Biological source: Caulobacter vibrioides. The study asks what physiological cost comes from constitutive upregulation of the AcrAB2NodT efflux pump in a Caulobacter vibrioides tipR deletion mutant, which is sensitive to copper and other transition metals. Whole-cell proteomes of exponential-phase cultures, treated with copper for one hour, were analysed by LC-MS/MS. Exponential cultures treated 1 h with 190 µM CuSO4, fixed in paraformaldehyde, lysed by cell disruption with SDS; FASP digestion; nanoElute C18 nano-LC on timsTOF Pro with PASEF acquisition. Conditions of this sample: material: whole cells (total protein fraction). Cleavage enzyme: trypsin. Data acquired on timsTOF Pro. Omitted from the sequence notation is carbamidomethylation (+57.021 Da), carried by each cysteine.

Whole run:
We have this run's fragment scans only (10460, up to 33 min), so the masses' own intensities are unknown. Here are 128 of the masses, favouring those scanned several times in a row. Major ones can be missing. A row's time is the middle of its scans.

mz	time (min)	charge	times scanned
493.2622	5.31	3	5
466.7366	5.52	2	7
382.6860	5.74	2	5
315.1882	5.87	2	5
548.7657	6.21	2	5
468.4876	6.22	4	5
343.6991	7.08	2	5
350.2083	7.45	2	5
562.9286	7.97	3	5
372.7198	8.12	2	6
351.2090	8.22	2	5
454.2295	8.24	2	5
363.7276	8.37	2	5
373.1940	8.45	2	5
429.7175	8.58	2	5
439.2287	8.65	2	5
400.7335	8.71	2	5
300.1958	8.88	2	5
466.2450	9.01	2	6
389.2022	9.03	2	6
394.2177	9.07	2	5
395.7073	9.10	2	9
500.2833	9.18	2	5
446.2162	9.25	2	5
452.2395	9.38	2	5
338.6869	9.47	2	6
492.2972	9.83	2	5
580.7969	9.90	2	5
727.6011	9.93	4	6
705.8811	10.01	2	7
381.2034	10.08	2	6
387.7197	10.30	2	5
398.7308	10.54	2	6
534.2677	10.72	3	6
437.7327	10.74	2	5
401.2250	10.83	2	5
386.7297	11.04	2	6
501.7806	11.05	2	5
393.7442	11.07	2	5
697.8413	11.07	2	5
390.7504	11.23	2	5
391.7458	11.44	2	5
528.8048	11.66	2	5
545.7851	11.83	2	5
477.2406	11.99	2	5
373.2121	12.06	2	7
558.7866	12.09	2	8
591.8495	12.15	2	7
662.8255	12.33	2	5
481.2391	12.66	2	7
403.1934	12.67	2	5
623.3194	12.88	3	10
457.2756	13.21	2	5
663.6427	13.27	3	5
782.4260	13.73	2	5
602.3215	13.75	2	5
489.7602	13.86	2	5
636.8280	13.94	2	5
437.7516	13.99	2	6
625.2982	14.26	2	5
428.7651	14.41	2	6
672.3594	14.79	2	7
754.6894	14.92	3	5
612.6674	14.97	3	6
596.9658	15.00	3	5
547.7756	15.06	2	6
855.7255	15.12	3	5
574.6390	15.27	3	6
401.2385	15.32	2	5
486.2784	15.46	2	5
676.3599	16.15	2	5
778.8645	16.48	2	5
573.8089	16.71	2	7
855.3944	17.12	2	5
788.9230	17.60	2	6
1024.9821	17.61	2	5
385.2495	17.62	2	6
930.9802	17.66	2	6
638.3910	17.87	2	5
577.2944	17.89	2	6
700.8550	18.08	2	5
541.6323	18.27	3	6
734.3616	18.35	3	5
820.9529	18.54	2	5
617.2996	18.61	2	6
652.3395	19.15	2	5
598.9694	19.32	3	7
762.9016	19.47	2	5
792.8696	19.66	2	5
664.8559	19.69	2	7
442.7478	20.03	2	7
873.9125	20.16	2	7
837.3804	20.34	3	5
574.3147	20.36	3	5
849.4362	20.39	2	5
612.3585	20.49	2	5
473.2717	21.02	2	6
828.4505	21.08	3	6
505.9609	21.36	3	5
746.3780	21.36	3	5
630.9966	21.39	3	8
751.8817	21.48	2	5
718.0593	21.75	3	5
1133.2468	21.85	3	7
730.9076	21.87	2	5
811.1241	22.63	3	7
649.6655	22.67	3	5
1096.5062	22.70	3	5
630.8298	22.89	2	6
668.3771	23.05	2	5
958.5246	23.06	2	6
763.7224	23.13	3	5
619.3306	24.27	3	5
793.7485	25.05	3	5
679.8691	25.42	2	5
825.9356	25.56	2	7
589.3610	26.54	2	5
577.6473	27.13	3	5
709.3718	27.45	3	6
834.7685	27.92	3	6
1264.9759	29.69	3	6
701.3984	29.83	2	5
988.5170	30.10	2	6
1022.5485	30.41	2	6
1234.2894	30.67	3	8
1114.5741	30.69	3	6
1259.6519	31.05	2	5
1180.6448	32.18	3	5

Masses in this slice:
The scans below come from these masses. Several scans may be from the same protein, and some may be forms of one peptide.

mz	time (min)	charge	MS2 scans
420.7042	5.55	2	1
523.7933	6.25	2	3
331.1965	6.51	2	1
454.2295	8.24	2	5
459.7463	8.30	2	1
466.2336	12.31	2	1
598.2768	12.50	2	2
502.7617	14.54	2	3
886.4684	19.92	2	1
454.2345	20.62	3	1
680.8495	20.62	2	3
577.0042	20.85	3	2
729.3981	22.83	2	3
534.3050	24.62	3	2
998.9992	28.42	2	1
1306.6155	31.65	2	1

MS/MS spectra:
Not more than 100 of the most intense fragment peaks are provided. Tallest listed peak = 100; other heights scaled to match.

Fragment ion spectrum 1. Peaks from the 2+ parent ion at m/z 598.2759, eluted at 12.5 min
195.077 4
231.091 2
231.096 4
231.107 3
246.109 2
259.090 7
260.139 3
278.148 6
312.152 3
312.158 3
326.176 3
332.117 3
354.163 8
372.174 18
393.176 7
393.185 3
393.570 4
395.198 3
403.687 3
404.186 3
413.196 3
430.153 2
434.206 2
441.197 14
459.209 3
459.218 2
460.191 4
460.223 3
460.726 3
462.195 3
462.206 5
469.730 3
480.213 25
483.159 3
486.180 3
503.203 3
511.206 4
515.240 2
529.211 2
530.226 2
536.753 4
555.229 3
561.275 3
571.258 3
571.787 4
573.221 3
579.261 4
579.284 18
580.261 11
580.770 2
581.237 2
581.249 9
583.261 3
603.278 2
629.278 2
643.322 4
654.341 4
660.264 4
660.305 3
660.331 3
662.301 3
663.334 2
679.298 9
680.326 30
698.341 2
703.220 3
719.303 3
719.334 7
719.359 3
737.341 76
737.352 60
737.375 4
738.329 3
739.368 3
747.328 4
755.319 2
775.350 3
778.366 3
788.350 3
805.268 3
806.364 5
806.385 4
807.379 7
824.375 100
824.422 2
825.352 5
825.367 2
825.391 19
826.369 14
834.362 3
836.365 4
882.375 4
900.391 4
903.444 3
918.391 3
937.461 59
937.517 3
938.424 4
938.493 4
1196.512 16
Proposed sequence: EELSGTVSDMK
Confidence: confident
Source protein: DNA-directed RNA polymerase subunit beta' (rpoC, Q9AAU1)
Fragment annotation: 231.096 = a2 | 246.109 = internal SGT | 259.090 = b2 | 260.139 = y2-H2O | 278.148 = y2 | 354.163 = b3-H2O | 372.174 = b3 | 393.185 = y3 | 403.687 = y8-H2O(2+) | 404.186 = y8-NH3(2+) | 441.197 = b4-H2O | 459.209 = b4 | 460.223 = y9-H2O(2+) | 460.726 = y9-NH3(2+) | 462.206 = y4-H2O | 480.213 = y4 | 561.275 = y5-H2O | 579.284 = y5 | 680.326 = y6 | 698.341 = b7-H2O | 719.334 = y7-H2O | 737.352 = y7 | 806.364 = y8-H2O | 824.375 = y8 | 900.391 = b9-H2O | 918.391 = b9 | 937.461 = y9

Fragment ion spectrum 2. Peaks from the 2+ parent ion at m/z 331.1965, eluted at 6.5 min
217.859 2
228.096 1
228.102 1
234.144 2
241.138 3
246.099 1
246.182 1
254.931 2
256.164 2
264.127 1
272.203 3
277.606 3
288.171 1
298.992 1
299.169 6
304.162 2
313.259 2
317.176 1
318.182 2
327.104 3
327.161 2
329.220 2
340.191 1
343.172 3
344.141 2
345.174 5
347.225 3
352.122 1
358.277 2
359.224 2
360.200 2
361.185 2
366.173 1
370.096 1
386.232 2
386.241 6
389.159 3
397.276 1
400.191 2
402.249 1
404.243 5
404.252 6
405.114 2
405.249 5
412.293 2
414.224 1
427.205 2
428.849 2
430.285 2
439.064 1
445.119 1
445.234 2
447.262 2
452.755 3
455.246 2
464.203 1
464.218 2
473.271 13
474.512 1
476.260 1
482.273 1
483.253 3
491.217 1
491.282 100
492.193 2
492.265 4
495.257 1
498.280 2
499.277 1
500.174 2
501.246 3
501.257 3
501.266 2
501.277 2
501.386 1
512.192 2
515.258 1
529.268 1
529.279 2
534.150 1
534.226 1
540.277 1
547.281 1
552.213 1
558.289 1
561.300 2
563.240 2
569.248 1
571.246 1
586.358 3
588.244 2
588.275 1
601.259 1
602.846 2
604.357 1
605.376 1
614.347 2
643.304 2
Proposed sequence: GLSGTVK
Confidence: confident
Source protein: DNA-directed RNA polymerase subunit beta' (rpoC, Q9AAU1)
Fragment annotation: 246.182 = y2 | 329.220 = y3-H2O | 345.174 = internal SGTV | 347.225 = y3 | 386.241 = y4-H2O | 404.252 = y4 | 473.271 = y5-H2O | 491.282 = y5 | 586.358 = y6-H2O | 604.357 = y6

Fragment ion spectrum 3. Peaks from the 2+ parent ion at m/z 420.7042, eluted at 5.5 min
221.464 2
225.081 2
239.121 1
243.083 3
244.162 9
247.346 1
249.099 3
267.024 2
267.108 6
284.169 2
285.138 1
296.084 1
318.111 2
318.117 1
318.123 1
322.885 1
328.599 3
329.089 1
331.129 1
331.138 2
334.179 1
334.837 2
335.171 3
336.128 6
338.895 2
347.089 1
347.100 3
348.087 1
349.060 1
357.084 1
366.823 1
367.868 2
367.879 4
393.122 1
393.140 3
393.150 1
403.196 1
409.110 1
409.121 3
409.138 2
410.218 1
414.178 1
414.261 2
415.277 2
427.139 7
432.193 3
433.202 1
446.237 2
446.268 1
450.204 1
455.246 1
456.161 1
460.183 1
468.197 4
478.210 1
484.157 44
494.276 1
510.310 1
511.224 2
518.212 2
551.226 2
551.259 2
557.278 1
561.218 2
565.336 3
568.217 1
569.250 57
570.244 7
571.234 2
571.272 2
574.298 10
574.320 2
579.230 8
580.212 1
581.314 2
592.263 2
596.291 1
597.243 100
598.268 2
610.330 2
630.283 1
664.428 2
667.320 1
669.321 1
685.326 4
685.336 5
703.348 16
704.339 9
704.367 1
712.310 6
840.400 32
Proposed sequence: HECGLPK
Confidence: probable
Source protein: DNA-directed RNA polymerase subunit beta' (rpoC, Q9AAU1)
Fragment annotation: 244.162 = y2 | 249.099 = b2-H2O | 267.108 = b2 | 329.089 = internal ECG-H2O | 347.100 = internal ECG | 409.121 = b3-H2O | 427.139 = b3 | 456.161 = a4 | 460.183 = internal ECGL | 484.157 = b4 | 557.278 = y5-NH3 | 569.250 = a5 | 574.298 = y5 | 579.230 = b5-H2O | 597.243 = b5 | 685.336 = y6-H2O | 703.348 = y6 | 840.400 = precursor

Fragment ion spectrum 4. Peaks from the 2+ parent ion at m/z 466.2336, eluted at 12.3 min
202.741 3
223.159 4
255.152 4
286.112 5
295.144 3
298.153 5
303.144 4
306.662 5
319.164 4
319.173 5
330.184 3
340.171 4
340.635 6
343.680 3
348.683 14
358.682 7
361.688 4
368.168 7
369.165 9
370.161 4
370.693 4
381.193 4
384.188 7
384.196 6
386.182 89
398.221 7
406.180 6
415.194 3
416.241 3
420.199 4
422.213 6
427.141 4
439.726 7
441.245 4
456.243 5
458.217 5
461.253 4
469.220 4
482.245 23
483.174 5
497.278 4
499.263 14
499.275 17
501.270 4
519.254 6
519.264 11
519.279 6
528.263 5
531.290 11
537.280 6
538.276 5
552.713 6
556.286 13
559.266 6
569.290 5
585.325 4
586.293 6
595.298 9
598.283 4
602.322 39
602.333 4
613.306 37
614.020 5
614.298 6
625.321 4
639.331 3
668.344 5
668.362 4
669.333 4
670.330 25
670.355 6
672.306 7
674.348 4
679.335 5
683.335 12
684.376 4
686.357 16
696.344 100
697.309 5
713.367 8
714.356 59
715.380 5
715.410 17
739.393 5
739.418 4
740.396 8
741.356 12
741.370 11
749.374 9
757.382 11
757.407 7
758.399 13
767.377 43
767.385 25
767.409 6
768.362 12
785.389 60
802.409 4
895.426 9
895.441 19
Proposed sequence: TFHIGGTAQ
Confidence: confident
Source protein: DNA-directed RNA polymerase subunit beta' (rpoC, Q9AAU1)
Fragment annotation: 298.153 = b6-H2O(2+) | 319.164 = y3 | 368.168 = b3-H2O | 384.196 = b8-H2O(2+) | 386.182 = b3 | 415.194 = y5-H2O | 499.263 = b4 | 538.276 = b5-H2O | 556.286 = b5 | 595.298 = b6-H2O | 613.306 = b6 | 683.335 = y7 | 686.357 = a7 | 696.344 = b7-H2O | 714.356 = b7 | 767.385 = b8-H2O | 785.389 = b8

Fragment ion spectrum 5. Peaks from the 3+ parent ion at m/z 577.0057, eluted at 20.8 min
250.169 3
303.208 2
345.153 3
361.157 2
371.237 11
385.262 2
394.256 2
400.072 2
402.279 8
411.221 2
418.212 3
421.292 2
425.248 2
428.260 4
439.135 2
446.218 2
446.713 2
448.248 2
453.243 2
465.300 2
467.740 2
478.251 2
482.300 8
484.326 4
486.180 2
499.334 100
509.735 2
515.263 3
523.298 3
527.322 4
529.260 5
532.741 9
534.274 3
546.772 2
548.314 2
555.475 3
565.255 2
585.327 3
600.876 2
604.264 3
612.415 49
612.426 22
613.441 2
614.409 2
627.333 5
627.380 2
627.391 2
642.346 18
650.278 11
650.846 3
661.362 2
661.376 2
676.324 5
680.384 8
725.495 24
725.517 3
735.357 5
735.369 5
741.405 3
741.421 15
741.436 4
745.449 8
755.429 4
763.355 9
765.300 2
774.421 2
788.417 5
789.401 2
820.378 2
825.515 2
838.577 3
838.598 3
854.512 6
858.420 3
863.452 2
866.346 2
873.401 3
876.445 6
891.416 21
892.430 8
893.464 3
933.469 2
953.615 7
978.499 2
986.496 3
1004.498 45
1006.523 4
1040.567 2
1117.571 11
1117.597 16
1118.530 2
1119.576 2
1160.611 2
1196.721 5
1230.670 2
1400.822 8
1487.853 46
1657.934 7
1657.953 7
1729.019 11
Proposed sequence: AGISFGKDDIIIPVRK
Confidence: confident
Source protein: DNA-directed RNA polymerase subunit beta' (rpoC, Q9AAU1)
Fragment annotation: 250.169 = y4(2+) | 303.208 = y2 | 402.279 = y3 | 446.218 = b9(2+) | 482.300 = y4-NH3 | 499.334 = y4 | 515.263 = b6-H2O | 612.415 = y5 | 627.380 = y11(2+) | 661.362 = b7 | 725.495 = y6 | 838.577 = y7 | 873.401 = b9-H2O | 891.416 = b9 | 953.615 = y8 | 986.496 = b10-H2O | 1004.498 = b10 | 1117.597 = b11 | 1196.721 = y10 | 1230.670 = b12 | 1400.822 = y12 | 1487.853 = y13 | 1657.953 = y15
Probable second peptide in the scan: LGEIVDVPVGR [z=2] - 428.260 = y4 | 627.333 = b6 | 741.421 = y7 | 1040.567 = y10

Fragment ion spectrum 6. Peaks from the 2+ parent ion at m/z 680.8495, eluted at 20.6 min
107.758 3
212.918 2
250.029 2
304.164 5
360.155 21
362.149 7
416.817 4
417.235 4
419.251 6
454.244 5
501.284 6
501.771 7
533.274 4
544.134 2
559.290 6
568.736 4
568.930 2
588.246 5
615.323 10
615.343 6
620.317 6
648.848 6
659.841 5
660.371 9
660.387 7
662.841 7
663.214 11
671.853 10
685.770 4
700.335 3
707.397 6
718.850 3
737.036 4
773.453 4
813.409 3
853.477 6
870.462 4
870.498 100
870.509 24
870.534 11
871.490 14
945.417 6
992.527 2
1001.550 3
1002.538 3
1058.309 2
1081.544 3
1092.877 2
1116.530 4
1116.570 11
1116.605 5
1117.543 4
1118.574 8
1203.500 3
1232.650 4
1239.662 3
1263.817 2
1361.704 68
Proposed sequence: MLDMPLKDIER
Confidence: confident
Source protein: DNA-directed RNA polymerase subunit beta' (rpoC, Q9AAU1)
Fragment annotation: 304.164 = y2 | 360.155 = b3 | 501.284 = y8(2+) | 588.246 = b5 | 615.323 = y10(2+) | 660.371 = y5 | 671.853 = precursor-H2O(2+) | 773.453 = y6 | 853.477 = y7-NH3 | 870.509 = y7 | 1001.550 = y8 | 1116.570 = y9

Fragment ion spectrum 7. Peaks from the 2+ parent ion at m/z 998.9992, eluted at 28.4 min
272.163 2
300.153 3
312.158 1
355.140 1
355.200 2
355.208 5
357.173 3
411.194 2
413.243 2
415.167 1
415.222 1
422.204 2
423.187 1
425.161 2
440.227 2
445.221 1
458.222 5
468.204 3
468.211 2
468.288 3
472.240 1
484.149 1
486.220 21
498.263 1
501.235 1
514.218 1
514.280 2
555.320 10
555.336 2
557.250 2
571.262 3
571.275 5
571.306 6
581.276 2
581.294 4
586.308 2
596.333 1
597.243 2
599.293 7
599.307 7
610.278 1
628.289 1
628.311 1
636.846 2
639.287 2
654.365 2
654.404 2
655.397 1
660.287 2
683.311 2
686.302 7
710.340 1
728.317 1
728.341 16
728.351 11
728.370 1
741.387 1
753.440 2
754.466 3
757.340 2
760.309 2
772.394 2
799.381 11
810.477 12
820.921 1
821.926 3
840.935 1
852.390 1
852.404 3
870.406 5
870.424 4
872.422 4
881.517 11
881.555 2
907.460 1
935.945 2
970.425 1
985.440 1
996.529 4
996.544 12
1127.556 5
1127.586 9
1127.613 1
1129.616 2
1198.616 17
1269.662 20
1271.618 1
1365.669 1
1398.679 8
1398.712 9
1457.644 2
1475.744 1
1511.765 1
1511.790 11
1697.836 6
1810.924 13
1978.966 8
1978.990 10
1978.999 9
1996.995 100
Proposed sequence: ADLGEIEAAMDAGVVSLHAK
Confidence: confident
Source protein: DNA-directed RNA polymerase subunit beta' (rpoC, Q9AAU1)
Fragment annotation: 272.163 = a3 | 300.153 = b3 | 355.208 = y3 | 357.173 = b4 | 458.222 = a5 | 468.211 = b5-H2O | 468.288 = y4 | 486.220 = b5 | 555.320 = y5 | 571.306 = a6 | 581.294 = b6-H2O | 599.307 = b6 | 654.404 = y6 | 710.340 = b7-H2O | 728.341 = b7 | 799.381 = b8 | 810.477 = y8 | 820.921 = y16(2+) | 852.404 = b9-H2O | 870.424 = b9 | 881.517 = y9 | 996.544 = y10 | 1127.586 = y11 | 1198.616 = y12 | 1269.662 = y13 | 1398.712 = y14 | 1511.790 = y15 | 1697.836 = y17 | 1810.924 = y18 | 1996.995 = precursor

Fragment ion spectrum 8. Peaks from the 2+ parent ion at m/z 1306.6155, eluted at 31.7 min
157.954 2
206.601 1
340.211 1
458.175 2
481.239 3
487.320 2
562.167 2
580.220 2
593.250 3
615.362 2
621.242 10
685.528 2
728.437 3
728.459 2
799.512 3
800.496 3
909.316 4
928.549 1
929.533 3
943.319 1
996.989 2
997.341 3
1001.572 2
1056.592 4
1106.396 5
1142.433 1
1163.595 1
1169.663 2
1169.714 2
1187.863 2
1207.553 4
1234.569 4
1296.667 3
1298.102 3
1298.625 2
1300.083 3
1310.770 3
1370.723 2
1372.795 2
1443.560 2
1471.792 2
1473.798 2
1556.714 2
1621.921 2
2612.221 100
Proposed sequence: AQEEYGDDSFTAEIGAEAIQNLLK
Confidence: probable
Source protein: DNA-directed RNA polymerase subunit beta' (rpoC, Q9AAU1)
Fragment annotation: 487.320 = y4 | 621.242 = b5 | 728.459 = y6 | 799.512 = y7 | 928.549 = y8 | 1056.592 = y10 | 1142.433 = b10 | 1298.102 = precursor-NH3(2+) | 1443.560 = b13 | 2612.221 = precursor

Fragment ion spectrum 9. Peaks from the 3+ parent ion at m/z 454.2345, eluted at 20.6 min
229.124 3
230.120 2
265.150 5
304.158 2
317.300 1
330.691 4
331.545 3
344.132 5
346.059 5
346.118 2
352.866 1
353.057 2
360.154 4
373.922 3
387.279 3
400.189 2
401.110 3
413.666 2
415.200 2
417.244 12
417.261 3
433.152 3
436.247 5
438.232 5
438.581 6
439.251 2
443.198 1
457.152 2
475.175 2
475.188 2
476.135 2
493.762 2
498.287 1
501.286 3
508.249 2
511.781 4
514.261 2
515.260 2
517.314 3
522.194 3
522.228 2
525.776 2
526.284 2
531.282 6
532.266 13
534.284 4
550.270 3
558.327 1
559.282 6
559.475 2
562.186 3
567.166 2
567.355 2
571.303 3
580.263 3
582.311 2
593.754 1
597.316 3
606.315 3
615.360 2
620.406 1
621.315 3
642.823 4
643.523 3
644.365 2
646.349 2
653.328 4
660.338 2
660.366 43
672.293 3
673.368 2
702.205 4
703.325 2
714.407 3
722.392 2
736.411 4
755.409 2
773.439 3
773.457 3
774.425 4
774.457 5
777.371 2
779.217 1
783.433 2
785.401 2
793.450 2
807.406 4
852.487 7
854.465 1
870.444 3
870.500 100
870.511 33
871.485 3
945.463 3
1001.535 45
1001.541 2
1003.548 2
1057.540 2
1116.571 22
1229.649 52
The same neutral mass as scan 6, at another charge and at about the same time. Recurring here: that scan's b3, y2, y5, y6, y7, y8, y8(2+) and y9.
Proposed sequence: MLDMPLKDIER
Confidence: confident
Source protein: DNA-directed RNA polymerase subunit beta' (rpoC, Q9AAU1)
Fragment annotation: 304.158 = y2 | 330.691 = y5(2+) | 360.154 = b3 | 417.244 = y3 | 501.286 = y8(2+) | 514.261 = y4-H2O | 532.266 = y4 | 550.270 = y9-NH3(2+) | 606.315 = y10-H2O(2+) | 660.366 = y5 | 773.457 = y6 | 852.487 = y7-H2O | 870.500 = y7 | 1001.541 = y8 | 1057.540 = b9 | 1116.571 = y9 | 1229.649 = y10

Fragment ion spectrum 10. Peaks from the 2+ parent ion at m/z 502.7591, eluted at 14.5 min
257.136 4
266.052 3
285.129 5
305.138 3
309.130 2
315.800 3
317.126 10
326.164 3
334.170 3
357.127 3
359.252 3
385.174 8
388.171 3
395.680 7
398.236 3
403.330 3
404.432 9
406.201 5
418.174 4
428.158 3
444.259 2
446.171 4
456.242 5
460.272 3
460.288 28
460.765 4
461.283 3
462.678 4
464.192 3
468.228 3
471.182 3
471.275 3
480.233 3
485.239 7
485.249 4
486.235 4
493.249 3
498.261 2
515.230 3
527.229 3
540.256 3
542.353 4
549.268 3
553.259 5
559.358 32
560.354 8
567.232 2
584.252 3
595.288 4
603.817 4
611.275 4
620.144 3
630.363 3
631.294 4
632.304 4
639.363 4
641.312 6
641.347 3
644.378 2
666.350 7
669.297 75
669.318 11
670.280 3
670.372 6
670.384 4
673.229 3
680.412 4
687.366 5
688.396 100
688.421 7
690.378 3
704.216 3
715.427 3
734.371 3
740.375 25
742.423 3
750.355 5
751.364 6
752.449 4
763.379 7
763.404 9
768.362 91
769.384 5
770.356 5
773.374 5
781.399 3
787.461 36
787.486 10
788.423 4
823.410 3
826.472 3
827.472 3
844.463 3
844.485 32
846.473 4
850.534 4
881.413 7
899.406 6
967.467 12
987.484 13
Proposed sequence: CGVEVTLAR
Confidence: confident
Source protein: DNA-directed RNA polymerase subunit beta' (rpoC, Q9AAU1)
Fragment annotation: 317.126 = b3 | 418.174 = a4 | 428.158 = b4-H2O | 446.171 = b4 | 460.288 = y4 | 527.229 = b5-H2O | 559.358 = y5 | 670.384 = y6-H2O | 688.396 = y6 | 787.461 = y7 | 826.472 = y8-H2O | 827.472 = y8-NH3 | 844.485 = y8

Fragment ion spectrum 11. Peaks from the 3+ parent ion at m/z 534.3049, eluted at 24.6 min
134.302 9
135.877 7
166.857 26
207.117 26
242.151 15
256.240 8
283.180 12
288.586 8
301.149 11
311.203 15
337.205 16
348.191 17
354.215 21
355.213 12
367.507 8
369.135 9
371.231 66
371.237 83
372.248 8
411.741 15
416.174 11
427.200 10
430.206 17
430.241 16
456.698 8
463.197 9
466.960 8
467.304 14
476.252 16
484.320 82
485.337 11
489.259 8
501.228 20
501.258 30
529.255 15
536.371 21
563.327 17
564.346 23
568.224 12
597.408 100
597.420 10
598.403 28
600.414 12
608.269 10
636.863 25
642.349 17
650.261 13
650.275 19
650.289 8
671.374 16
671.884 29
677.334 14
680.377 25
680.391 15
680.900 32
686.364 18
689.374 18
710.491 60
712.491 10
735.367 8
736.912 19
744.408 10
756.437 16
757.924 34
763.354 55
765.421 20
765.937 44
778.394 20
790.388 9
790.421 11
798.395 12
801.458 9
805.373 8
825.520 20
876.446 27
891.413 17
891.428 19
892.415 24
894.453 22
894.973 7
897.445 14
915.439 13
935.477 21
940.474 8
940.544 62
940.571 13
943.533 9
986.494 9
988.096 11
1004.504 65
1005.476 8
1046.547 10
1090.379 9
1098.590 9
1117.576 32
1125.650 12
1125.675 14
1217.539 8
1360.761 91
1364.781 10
Compared with scan 5, this peptide measures about 128.10 Da lighter. Recurring here: scan 5's b9, b10 and b11. Moved by the same mass, divided by the ion's charge: that scan's y4 to 371.237 (y3 here), y5 to 484.320 (y4 here), y7 to 710.491 (y6 here), y8 to 825.520 (y7 here), y11(2+) to 563.327 (y10(2+) here).
Proposed sequence: AGISFGKDDIIIPVR
Confidence: confident
Source protein: DNA-directed RNA polymerase subunit beta' (rpoC, Q9AAU1)
Fragment annotation: 242.151 = b3 | 301.149 = internal GKD | 348.191 = internal ISF | 354.215 = y3-NH3 | 371.237 = y3 | 416.174 = internal GKDD | 467.304 = y4-NH3 | 476.252 = b5 | 484.320 = y4 | 563.327 = y10(2+) | 597.408 = y5 | 636.863 = y11(2+) | 671.374 = y12-H2O(2+) | 671.884 = y12-NH3(2+) | 680.391 = y12(2+) | 710.491 = y6 | 756.437 = y14-H2O(2+) | 825.520 = y7 | 891.428 = b9 | 940.544 = y8 | 986.494 = b10-H2O | 1004.504 = b10 | 1117.576 = b11 | 1125.675 = y10

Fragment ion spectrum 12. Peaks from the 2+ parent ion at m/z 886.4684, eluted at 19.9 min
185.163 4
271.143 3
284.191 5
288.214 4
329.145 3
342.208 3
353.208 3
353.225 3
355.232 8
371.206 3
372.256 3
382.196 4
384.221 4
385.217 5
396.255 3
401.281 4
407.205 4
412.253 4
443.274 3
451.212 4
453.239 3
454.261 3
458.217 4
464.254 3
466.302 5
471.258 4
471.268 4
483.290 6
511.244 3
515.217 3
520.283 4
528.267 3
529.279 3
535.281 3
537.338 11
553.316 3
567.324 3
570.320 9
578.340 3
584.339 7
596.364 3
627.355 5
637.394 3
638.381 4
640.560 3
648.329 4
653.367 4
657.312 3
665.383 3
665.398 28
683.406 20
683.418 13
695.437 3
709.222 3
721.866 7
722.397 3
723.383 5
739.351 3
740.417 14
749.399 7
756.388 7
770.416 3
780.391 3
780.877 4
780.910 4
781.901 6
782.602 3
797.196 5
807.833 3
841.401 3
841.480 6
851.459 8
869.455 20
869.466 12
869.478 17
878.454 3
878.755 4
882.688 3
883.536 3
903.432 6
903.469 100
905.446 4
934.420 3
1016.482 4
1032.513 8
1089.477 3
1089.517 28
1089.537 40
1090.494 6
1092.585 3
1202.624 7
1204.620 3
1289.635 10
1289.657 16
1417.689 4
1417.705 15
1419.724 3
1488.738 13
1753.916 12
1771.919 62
Proposed sequence: VIAAQSIGEPGTQLTMR
Confidence: confident
Source protein: DNA-directed RNA polymerase subunit beta' (rpoC, Q9AAU1)
Fragment annotation: 185.163 = a2 | 284.191 = b3 | 355.232 = b4 | 384.221 = internal IAAQ | 407.205 = y3 | 483.290 = b5 | 520.283 = y4 | 570.320 = b6 | 665.398 = b7-H2O | 683.406 = b7 | 740.417 = b8 | 749.399 = y6 | 780.391 = y15(2+) | 841.480 = a9 | 851.459 = b9-H2O | 869.478 = b9 | 903.469 = y8 | 1032.513 = y9 | 1089.537 = y10 | 1202.624 = y11 | 1289.657 = y12 | 1417.705 = y13 | 1488.738 = y14 | 1771.919 = precursor

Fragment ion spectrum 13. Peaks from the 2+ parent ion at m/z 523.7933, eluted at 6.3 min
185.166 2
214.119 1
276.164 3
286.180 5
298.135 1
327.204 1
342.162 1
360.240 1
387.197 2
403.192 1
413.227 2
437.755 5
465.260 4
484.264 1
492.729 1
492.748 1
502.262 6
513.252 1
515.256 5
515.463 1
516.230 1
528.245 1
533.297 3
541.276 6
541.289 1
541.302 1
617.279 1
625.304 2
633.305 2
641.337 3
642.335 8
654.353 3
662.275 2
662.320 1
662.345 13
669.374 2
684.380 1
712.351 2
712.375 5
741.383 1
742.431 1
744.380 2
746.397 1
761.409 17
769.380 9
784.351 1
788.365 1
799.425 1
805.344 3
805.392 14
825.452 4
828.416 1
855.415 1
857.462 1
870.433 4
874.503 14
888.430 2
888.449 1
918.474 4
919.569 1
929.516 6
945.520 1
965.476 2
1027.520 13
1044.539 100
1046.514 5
Proposed sequence: TAIVEETRK
Confidence: confident
Source protein: DNA-directed RNA polymerase subunit beta' (rpoC, Q9AAU1)
Fragment annotation: 286.180 = b3 | 437.755 = y7(2+) | 533.297 = y4 | 662.345 = y5 | 744.380 = b7 | 761.409 = y6 | 857.462 = y7-NH3 | 874.503 = y7 | 945.520 = y8

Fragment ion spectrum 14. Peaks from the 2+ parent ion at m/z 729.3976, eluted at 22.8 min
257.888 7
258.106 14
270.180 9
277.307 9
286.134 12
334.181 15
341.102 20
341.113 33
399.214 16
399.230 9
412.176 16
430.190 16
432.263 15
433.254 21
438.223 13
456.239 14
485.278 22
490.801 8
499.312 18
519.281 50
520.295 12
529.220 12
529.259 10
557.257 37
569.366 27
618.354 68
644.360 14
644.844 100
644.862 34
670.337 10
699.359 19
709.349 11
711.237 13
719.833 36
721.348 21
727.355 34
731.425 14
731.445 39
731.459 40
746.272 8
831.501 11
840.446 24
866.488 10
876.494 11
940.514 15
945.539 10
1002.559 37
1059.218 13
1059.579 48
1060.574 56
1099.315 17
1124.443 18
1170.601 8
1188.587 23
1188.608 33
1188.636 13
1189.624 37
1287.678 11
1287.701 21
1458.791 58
Proposed sequence: AVVEGGDVLVSLGSR
Confidence: confident
Source protein: DNA-directed RNA polymerase subunit beta' (rpoC, Q9AAU1)
Fragment annotation: 270.180 = b3 | 399.230 = b4 | 432.263 = y4 | 456.239 = b5 | 519.281 = y5 | 618.354 = y6 | 644.360 = y13(2+) | 709.349 = b8-H2O | 727.355 = b8 | 731.445 = y7 | 840.446 = b9 | 945.539 = y9 | 1002.559 = y10 | 1059.579 = y11 | 1060.574 = y11+i | 1170.601 = y12-H2O | 1188.636 = y12 | 1287.701 = y13

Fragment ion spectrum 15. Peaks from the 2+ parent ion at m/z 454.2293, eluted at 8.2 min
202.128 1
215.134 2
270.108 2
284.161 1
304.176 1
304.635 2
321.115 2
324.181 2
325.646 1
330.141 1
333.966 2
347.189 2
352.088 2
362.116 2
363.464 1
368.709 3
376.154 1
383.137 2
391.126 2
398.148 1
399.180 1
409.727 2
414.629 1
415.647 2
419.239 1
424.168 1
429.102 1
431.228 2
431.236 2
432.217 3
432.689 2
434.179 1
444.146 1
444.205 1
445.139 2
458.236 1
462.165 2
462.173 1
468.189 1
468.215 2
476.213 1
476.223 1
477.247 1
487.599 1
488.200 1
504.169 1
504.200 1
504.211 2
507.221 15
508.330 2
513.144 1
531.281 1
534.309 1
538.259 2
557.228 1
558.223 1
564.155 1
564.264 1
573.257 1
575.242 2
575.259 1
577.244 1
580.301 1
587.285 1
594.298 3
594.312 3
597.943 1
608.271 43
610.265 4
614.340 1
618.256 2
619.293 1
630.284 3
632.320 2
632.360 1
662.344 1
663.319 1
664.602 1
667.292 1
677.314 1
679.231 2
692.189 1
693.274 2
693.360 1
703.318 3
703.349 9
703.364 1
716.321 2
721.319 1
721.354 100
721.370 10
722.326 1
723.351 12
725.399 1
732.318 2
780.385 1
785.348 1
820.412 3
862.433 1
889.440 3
Proposed sequence: SVLTCEAK
Confidence: confident
Source protein: DNA-directed RNA polymerase subunit beta' (rpoC, Q9AAU1)
Fragment annotation: 304.635 = y5(2+) | 347.189 = y3 | 391.126 = internal TCE | 462.165 = internal TCEA | 504.211 = internal LTCE | 507.221 = y4 | 608.271 = y5 | 703.349 = y6-H2O | 721.354 = y6 | 820.412 = y7

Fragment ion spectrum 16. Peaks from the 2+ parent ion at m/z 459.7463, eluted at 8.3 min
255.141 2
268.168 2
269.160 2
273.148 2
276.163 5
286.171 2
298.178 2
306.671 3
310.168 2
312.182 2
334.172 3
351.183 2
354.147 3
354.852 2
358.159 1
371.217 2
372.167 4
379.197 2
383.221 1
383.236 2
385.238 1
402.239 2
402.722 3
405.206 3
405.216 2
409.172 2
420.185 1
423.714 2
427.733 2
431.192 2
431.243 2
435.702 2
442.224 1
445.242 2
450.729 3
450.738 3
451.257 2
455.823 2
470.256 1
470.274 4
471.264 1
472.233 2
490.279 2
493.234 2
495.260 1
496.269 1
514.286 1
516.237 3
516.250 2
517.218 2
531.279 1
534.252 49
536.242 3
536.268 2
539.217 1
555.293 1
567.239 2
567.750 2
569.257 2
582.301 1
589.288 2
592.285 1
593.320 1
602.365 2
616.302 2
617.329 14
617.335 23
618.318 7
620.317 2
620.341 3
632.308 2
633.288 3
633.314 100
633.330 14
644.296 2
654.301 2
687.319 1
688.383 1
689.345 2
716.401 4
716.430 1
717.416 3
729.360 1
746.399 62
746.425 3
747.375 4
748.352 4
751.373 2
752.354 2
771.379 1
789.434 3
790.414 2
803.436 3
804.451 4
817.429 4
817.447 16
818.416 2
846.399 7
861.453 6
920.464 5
Relative to scan 13, this peptide measures about 128.09 Da lighter. Moved by the same mass: that scan's y4 to 405.206 (y3 here), y5 to 534.252 (y4 here), y6 to 633.314 (y5 here), y7 to 746.399 (y6 here).
Proposed sequence: TAIVEETR
Confidence: confident
Source protein: DNA-directed RNA polymerase subunit beta' (rpoC, Q9AAU1)
Fragment annotation: 268.168 = b3-H2O | 276.163 = y2 | 286.171 = b3 | 358.159 = internal VEE | 385.238 = b4 | 405.206 = y3 | 450.738 = precursor-H2O(2+) | 496.269 = b5-H2O | 514.286 = b5 | 516.237 = y4-H2O | 517.218 = y4-NH3 | 534.252 = y4 | 616.302 = y5-NH3 | 633.314 = y5 | 729.360 = y6-NH3 | 746.399 = y6 | 817.447 = y7

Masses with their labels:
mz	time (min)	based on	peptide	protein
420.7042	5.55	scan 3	HECGLPK	rpoC
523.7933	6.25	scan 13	TAIVEETRK	rpoC
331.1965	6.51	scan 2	GLSGTVK	rpoC
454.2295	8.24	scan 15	SVLTCEAK	rpoC
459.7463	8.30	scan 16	TAIVEETR	rpoC
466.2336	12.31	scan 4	TFHIGGTAQ	rpoC
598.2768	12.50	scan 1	EELSGTVSDMK	rpoC
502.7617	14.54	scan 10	CGVEVTLAR	rpoC
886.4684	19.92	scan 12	VIAAQSIGEPGTQLTMR	rpoC
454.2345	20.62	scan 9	MLDMPLKDIER	rpoC
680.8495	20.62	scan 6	MLDMPLKDIER	rpoC
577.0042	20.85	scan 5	AGISFGKDDIIIPVRK	rpoC
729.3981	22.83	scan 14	AVVEGGDVLVSLGSR	rpoC
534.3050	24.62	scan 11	AGISFGKDDIIIPVR	rpoC
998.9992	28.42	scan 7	ADLGEIEAAMDAGVVSLHAK	rpoC
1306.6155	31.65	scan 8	AQEEYGDDSFTAEIGAEAIQNLLK	rpoC

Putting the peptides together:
- Scans 1, 2, 3, 4, 5, 6, 7, 8, 9, 10, 11, 12, 13, 14, 15 and 16: 15 peptides of DNA-directed RNA polymerase subunit beta' (rpoC, Q9AAU1). These scans cover residues 89-97, 128-138, 169-192, 205-215, 366-372, 391-397, 530-549, 635-659, 820-834, 880-887 and 913-938 of its 1396 residues.